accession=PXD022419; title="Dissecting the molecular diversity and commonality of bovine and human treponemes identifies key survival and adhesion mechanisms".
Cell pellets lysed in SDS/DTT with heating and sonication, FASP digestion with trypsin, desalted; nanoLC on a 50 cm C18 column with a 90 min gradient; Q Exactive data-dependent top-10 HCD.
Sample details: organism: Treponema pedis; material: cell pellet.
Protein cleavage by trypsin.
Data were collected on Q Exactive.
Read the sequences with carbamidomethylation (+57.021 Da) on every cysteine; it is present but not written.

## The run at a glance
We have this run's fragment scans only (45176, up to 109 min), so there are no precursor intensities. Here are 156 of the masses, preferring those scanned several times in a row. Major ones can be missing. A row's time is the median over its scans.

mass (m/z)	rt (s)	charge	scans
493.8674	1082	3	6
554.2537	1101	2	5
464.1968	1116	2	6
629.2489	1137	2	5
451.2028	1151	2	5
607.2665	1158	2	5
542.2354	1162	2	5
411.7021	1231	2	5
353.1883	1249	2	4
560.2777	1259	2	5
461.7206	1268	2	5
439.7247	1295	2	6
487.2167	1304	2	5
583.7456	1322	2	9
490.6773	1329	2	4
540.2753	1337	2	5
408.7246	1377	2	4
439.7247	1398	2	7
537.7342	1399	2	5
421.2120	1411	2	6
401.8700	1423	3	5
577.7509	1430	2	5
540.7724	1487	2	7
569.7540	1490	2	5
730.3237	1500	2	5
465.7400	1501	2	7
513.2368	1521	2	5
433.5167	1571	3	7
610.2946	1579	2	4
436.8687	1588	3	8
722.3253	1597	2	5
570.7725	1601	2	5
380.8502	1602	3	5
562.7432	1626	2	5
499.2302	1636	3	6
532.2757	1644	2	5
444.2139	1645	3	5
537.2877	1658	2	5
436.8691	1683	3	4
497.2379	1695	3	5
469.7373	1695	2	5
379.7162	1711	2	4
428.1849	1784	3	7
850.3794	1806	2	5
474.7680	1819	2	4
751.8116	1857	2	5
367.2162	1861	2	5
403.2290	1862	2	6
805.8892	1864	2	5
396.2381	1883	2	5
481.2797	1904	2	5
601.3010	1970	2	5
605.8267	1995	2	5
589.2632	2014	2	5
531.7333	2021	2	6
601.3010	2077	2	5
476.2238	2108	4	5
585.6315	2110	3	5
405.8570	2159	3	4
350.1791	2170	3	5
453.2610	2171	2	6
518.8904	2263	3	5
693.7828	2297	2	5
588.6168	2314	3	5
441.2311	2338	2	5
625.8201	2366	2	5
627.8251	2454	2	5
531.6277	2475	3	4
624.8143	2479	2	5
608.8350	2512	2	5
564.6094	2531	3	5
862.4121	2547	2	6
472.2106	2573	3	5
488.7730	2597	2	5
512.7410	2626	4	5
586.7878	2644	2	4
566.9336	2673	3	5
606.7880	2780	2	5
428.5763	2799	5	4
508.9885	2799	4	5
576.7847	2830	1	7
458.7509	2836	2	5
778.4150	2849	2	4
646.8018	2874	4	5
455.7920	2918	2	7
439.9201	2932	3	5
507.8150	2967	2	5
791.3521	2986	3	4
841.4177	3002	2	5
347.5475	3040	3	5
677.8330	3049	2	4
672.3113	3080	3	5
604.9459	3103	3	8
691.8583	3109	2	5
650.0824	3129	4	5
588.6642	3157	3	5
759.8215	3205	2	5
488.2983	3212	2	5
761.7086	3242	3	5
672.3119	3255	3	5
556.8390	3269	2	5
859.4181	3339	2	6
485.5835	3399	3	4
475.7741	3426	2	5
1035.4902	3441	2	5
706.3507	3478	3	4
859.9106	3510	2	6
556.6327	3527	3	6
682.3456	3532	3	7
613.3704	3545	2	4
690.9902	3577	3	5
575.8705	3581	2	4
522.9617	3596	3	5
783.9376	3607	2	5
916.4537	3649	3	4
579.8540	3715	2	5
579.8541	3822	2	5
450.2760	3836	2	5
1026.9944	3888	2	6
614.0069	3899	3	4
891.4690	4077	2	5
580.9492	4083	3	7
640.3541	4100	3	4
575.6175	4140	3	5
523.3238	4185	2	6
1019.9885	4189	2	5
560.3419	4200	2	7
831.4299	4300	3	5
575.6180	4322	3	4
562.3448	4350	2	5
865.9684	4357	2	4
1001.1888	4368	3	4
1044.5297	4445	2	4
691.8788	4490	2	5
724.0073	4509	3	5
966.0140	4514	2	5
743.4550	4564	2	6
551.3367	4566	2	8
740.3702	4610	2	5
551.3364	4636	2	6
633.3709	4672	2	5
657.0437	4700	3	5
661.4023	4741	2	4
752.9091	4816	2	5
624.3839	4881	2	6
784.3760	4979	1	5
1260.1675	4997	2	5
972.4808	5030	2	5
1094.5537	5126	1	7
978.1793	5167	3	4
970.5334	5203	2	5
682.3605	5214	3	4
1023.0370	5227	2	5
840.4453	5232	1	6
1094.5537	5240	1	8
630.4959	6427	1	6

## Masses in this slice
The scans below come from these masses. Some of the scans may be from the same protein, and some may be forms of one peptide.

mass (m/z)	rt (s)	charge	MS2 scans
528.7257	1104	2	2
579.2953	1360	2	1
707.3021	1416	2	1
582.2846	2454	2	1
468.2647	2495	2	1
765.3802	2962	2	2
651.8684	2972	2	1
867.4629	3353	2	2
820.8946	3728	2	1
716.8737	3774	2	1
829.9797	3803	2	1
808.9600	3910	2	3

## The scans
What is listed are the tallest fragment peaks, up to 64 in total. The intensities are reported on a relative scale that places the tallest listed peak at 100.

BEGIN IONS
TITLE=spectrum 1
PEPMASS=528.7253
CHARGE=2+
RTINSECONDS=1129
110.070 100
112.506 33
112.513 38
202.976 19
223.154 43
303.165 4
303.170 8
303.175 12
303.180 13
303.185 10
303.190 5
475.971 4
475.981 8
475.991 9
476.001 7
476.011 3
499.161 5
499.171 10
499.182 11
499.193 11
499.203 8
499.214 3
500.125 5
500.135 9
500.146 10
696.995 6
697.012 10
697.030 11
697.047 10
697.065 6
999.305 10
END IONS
Sequence: AADGEM(ox)YAGR
Posterior probability: 40%
Close rivals: something unlisted, 60%
Source protein: DUF4954 domain-containing protein (HNP76_001702, A0A7W8G9H4, Treponema ruminis), if the peptide is right
Ion assignments: 303.180 is y3

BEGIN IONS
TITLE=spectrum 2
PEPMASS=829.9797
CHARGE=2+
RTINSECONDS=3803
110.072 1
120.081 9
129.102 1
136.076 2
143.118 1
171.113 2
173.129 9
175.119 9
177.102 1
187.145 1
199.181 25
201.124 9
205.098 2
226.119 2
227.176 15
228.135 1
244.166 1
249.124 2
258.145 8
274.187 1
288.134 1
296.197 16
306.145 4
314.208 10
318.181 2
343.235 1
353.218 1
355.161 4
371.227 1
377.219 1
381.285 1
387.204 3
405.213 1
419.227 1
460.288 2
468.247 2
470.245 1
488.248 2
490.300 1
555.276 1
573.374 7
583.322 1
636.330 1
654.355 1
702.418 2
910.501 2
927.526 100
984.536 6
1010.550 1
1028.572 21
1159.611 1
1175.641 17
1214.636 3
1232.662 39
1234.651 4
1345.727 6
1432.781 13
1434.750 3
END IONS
Sequence: LISLGFTPGAELSVVR
Posterior probability: 99%
Source protein: Ferrous iron transporter A (feoA, S6A7Y1, Treponema pedis)
Ion assignments: 120.081 is imm. F | 143.118 is int. LG-28 | 171.113 is int. LG | 173.129 is int. IS-28 | 175.119 is y1 | 177.102 is int. GF-28 | 199.181 is a2 | 201.124 is int. IS | 205.098 is int. GF | 226.119 is int. PGA | 227.176 is b2 | 249.124 is int. FT | 258.145 is int. SLG | 274.187 is y2 | 288.134 is int. GFT-18 | 296.197 is b3-18 | 306.145 is int. GFT | 314.208 is b3 | 318.181 is int. LGF | 355.161 is int. PGAE | 371.227 is int. ISLG | 405.213 is int. SLGF | 419.227 is int. LGFT | 460.288 is y4 | 468.247 is int. PGAEL | 555.276 is int. PGAELS | 573.374 is y5 | 702.418 is y6 | 910.501 is y9-17 | 927.526 is y9 | 1028.572 is y10 | 1175.641 is y11 | 1232.662 is y12 | 1432.781 is y14

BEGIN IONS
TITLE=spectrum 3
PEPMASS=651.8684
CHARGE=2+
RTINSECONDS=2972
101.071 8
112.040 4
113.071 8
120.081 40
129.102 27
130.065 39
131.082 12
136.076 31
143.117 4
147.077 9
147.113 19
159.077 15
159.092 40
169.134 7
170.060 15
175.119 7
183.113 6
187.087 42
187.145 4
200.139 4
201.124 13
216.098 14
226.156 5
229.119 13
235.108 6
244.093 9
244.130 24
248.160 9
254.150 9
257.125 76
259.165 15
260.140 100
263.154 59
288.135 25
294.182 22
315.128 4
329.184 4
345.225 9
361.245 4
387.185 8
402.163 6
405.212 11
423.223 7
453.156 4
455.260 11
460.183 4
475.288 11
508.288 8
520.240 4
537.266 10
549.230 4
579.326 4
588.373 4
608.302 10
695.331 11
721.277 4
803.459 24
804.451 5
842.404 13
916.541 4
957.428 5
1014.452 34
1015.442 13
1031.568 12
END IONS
Sequence: GTIDISQLNLTK
Posterior probability: 90%
Source protein: Permease (TPE_0579, S5ZSL6, Treponema pedis)
Ion assignments: 101.071 is imm. Q | 129.102 is y1-18 | 131.082 is a2 | 147.113 is y1 | 159.077 is b2 | 248.160 is y2 | 254.150 is b3-18 | 361.245 is y3 | 387.185 is b4 | 475.288 is y4 | 588.373 is y5 | 803.459 is y7 | 916.541 is y8 | 1031.568 is y9
Further peaks fit a co-eluting peptide: TWGDFSANEFK (2+), giving 288.135 is b2 | 294.182 is y2 | 423.223 is y3 | 460.183 is b4 | 537.266 is y4 | 608.302 is y5 | 695.331 is y6 | 842.404 is y7 | 957.428 is y8 | 1014.452 is y9

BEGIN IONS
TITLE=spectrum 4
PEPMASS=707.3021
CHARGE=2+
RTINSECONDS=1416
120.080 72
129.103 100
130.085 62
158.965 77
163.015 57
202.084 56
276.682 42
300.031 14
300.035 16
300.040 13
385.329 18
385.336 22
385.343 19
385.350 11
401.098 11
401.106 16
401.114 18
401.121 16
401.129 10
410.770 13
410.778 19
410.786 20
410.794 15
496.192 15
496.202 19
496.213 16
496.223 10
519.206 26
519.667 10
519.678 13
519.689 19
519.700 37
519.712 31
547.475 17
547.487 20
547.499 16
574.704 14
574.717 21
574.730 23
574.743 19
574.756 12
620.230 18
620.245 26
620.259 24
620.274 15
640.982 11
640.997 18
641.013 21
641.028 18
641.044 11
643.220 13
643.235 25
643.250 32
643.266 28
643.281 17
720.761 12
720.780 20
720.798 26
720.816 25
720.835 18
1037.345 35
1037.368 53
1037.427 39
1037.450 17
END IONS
Sequence: no reliable match

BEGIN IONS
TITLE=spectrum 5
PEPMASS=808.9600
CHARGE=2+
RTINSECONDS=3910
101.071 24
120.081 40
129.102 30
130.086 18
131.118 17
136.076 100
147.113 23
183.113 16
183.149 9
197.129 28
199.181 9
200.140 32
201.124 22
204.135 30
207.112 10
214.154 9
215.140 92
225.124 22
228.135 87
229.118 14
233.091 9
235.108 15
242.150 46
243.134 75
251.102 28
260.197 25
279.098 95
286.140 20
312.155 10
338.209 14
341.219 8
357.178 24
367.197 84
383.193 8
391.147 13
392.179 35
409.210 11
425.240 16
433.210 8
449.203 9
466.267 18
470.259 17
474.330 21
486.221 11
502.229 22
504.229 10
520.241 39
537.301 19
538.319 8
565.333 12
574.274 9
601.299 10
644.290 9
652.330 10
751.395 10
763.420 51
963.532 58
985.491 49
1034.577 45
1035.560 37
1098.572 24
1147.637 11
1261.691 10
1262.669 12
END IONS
Sequence: ELLNLASISSDTILK
Posterior probability: 99%
Source protein: Permease (TPE_0579, S5ZSL6, Treponema pedis)
Ion assignments: 129.102 is y1-18 | 130.086 is y1-17 | 147.113 is y1 | 215.140 is a2 | 225.124 is b2-18 | 243.134 is b2 | 260.197 is y2 | 338.209 is b3-18 | 341.219 is int. LLN | 391.147 is int. SSDT | 470.259 is b4 | 474.330 is y4 | 565.333 is b5-18 | 763.420 is y7 | 963.532 is y9 | 1034.577 is y10 | 1147.637 is y11 | 1261.691 is y12
Further peaks fit a co-eluting peptide: YDLQISFVDAVYGK (2+), giving 204.135 is y2 | 279.098 is b2 | 367.197 is y3 | 392.179 is b3 | 466.267 is y4 | 520.241 is b4 | 537.301 is y5 | 652.330 is y6 | 751.395 is y7

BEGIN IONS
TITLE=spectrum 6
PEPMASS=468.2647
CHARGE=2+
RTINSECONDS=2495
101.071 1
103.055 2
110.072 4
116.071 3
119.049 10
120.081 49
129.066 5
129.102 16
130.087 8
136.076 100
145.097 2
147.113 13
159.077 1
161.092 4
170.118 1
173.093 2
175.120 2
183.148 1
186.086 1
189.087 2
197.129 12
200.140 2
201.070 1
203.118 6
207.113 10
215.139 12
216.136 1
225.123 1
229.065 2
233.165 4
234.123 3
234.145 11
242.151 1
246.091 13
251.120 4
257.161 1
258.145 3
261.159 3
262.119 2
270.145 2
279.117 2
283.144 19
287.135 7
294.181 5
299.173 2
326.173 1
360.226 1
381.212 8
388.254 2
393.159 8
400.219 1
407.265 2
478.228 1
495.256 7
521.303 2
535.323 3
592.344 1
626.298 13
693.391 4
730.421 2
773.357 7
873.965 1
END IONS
Sequence: EITANLFK
Posterior probability: 99%
Source protein: Permease (TPE_0579, S5ZSL6, Treponema pedis)
Ion assignments: 120.081 is imm. F | 129.102 is y1-18 | 130.087 is y1-17 | 147.113 is y1 | 215.139 is a2 | 225.123 is b2-18 | 261.159 is y4^2 | 287.135 is int. TAN | 294.181 is y2 | 299.173 is int. ANL | 326.173 is b3-18 | 400.219 is int. ITAN | 407.265 is y3 | 521.303 is y4 | 592.344 is y5 | 693.391 is y6

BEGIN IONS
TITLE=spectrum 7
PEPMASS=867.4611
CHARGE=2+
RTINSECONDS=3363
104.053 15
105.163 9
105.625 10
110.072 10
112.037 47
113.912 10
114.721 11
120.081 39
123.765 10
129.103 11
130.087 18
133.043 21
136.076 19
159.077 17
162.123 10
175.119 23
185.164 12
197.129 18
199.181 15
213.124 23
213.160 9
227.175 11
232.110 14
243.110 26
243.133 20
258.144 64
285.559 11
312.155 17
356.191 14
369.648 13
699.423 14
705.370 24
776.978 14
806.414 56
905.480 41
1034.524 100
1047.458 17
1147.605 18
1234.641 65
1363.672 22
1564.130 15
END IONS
Sequence: SAVIESIEVTGMTLQR
Posterior probability: 99%
Source protein: Ferrous iron transporter A (feoA, S6A7Y1, Treponema pedis)
Ion assignments: 104.053 is imm. M | 159.077 is b2 | 175.119 is y1 | 185.164 is int. VI-28 | 213.160 is int. VI | 243.133 is int. IE | 258.144 is b3 | 705.370 is y6 | 806.414 is y7 | 905.480 is y8 | 1034.524 is y9 | 1147.605 is y10 | 1234.641 is y11 | 1363.672 is y12

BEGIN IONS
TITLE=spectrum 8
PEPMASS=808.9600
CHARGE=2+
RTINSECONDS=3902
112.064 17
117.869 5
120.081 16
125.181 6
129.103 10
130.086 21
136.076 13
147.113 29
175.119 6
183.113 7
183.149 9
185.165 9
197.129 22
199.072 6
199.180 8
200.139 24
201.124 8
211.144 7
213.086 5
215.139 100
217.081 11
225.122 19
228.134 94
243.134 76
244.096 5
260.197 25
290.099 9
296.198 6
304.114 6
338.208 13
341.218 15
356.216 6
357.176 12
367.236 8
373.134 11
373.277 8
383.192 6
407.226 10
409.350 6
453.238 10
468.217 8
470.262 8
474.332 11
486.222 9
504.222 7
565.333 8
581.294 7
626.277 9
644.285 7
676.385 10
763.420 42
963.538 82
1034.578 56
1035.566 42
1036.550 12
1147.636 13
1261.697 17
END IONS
Same precursor as scan 5 and at about the same time. Recurring here: scan 5's b4, y1, y2, y4, y7, y9, y10 and y12.
Sequence: ELLNLASISSDTILK
Posterior probability: 99%
Source protein: Permease (TPE_0579, S5ZSL6, Treponema pedis)
Ion assignments: 129.103 is y1-18 | 130.086 is y1-17 | 147.113 is y1 | 183.113 is int. SI-18 | 199.072 is int. DT-18 | 200.139 is int. LN-28 | 201.124 is int. SI | 215.139 is a2 | 217.081 is int. DT | 225.122 is b2-18 | 228.134 is int. LN | 243.134 is b2 | 260.197 is y2 | 290.099 is int. SSD | 304.114 is int. SDT | 338.208 is b3-18 | 341.218 is int. LLN | 356.216 is b3 | 373.277 is y3 | 453.238 is b4-17 | 470.262 is b4 | 474.332 is y4 | 565.333 is b5-18 | 676.385 is y6 | 763.420 is y7 | 963.538 is y9 | 1034.578 is y10 | 1261.697 is y12

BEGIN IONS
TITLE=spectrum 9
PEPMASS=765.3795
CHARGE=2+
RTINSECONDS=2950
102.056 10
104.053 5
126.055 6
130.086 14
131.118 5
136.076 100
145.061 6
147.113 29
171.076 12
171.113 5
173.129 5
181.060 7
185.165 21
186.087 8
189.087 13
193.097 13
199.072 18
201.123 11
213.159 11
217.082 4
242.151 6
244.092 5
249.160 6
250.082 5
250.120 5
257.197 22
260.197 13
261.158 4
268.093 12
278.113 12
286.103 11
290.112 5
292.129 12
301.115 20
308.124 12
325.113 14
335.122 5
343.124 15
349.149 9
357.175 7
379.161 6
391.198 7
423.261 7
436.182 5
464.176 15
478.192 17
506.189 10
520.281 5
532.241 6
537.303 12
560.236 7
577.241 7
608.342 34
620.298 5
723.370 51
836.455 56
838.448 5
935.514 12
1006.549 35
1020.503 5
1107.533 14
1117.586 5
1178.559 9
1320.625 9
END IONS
Sequence: no reliable match

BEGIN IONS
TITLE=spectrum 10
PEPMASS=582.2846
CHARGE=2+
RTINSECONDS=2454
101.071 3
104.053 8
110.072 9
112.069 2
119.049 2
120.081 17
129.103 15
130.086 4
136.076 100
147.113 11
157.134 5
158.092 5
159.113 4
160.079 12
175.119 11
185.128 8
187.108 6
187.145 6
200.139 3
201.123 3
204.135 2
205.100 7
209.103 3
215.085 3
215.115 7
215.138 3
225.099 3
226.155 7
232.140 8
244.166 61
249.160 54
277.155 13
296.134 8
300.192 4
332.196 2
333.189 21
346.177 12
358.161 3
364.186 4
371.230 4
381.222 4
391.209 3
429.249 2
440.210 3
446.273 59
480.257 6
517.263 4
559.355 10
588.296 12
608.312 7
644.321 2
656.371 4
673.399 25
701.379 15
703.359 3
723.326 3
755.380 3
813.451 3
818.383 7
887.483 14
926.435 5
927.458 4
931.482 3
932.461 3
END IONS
Sequence: MTLDELEQGK
Posterior probability: 90%
Source protein: Ferrous iron transporter A (feoA, S6A7Y1, Treponema pedis)
Ion assignments: 101.071 is imm. Q | 104.053 is imm. M | 129.103 is y1-18 | 130.086 is y1-17 | 147.113 is y1 | 187.108 is y2-17 | 204.135 is y2 | 205.100 is a2 | 215.085 is b2-18 | 332.196 is y3 | 346.177 is b3 | 703.359 is y6 | 818.383 is y7 | 931.482 is y8
Further peaks fit a co-eluting peptide: IASHAQFNGM(ox)NLLTGR (3+), giving 175.119 is y1 | 185.128 is b2 | 232.140 is y2 | 333.189 is y3 | 446.273 is y4 | 480.257 is b5 | 559.355 is y5 | 608.312 is b6 | 673.399 is y6 | 755.380 is b7

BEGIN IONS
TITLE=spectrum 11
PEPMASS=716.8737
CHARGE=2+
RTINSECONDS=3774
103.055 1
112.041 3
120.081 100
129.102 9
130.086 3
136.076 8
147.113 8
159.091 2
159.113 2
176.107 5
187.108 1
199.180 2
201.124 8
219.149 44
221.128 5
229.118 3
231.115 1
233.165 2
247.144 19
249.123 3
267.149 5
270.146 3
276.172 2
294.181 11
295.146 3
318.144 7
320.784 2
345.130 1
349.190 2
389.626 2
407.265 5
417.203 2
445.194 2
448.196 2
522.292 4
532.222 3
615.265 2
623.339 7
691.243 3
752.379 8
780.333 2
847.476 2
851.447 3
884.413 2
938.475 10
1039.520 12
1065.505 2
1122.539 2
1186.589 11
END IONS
Sequence: VFFTSVETDIFK
Posterior probability: 99%
Source protein: rRNA (Guanine-N(2)-)-methyltransferase (TPE_0636, S5ZKQ5, Treponema pedis)
Ion assignments: 120.081 is imm. F | 129.102 is y1-18 | 130.086 is y1-17 | 147.113 is y1 | 159.113 is int. SV-28 | 187.108 is int. SV | 201.124 is int. VE-28 | 219.149 is a2 | 221.128 is int. FT-28 | 229.118 is int. VE | 247.144 is b2 | 249.123 is int. FT | 267.149 is int. FF-28 | 276.172 is y2-18 | 294.181 is y2 | 295.146 is int. FF | 407.265 is y3 | 445.194 is int. VETD | 522.292 is y4 | 623.339 is y5 | 752.379 is y6 | 851.447 is y7 | 938.475 is y8 | 1039.520 is y9 | 1186.589 is y10

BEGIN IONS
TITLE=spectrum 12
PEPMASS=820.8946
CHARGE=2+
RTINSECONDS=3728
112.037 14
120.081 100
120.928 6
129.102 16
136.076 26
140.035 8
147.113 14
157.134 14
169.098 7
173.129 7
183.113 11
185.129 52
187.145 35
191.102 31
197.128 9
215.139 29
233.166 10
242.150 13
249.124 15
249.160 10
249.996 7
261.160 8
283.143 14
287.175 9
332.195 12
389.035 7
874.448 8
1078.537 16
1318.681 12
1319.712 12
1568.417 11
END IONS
Sequence: no reliable match

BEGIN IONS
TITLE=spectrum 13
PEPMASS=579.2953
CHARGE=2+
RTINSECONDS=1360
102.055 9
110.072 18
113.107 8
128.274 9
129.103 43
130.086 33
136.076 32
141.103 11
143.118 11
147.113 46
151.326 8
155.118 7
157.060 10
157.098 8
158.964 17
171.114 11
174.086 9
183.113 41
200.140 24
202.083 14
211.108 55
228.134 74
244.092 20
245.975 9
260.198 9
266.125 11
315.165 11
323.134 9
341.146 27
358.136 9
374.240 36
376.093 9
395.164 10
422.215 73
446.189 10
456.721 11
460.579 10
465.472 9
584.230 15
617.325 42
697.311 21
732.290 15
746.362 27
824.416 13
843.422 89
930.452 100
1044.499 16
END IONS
Sequence: INSPENENLK
Posterior probability: 99%
Source protein: Permease (TPE_0579, S5ZSL6, Treponema pedis)
Ion assignments: 102.055 is imm. E | 129.103 is y1-18 | 130.086 is y1-17 | 147.113 is y1 | 174.086 is int. NS-28 | 200.140 is a2 | 202.083 is int. NS | 211.108 is b2-17 | 228.134 is b2 | 244.092 is int. EN | 260.198 is y2 | 315.165 is b3 | 323.134 is int. PEN-18 | 341.146 is int. PEN | 358.136 is int. NEN | 374.240 is y3 | 422.215 is y7^2 | 456.721 is y8-18^2 | 584.230 is int. PENEN | 617.325 is y5 | 697.311 is int. PENENL | 746.362 is y6 | 843.422 is y7 | 930.452 is y8 | 1044.499 is y9

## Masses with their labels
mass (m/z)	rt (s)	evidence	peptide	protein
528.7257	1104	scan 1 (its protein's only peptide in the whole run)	AADGEM(ox)YAGR (only a guess)	DUF4954 domain-containing protein (A0A7W8G9H4), if the peptide is right (rests on one peptide)
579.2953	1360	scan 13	INSPENENLK	Permease (S5ZSL6)
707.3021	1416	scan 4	not assigned	-
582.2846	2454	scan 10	MTLDELEQGK	feoA
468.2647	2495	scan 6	EITANLFK	Permease (S5ZSL6)
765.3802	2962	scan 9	not assigned	-
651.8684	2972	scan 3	GTIDISQLNLTK	Permease (S5ZSL6)
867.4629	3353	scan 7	SAVIESIEVTGMTLQR	feoA
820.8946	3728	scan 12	not assigned	-
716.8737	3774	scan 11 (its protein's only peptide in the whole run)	VFFTSVETDIFK	rRNA (Guanine-N(2)-)-methyltransferase (S5ZKQ5) (rests on one peptide)
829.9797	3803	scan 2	LISLGFTPGAELSVVR	feoA
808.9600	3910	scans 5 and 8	ELLNLASISSDTILK	Permease (S5ZSL6)

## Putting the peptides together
- Scans 2, 7 and 10: 3 peptides of Ferrous iron transporter A (feoA, S6A7Y1, Treponema pedis). These scans cover residues 1-42 of its 75 residues.
- Scans 3, 5, 6, 8 and 13: 4 peptides of Permease (TPE_0579, S5ZSL6, Treponema pedis). These scans cover residues 112-121, 134-160 and 217-224 of its 374 residues.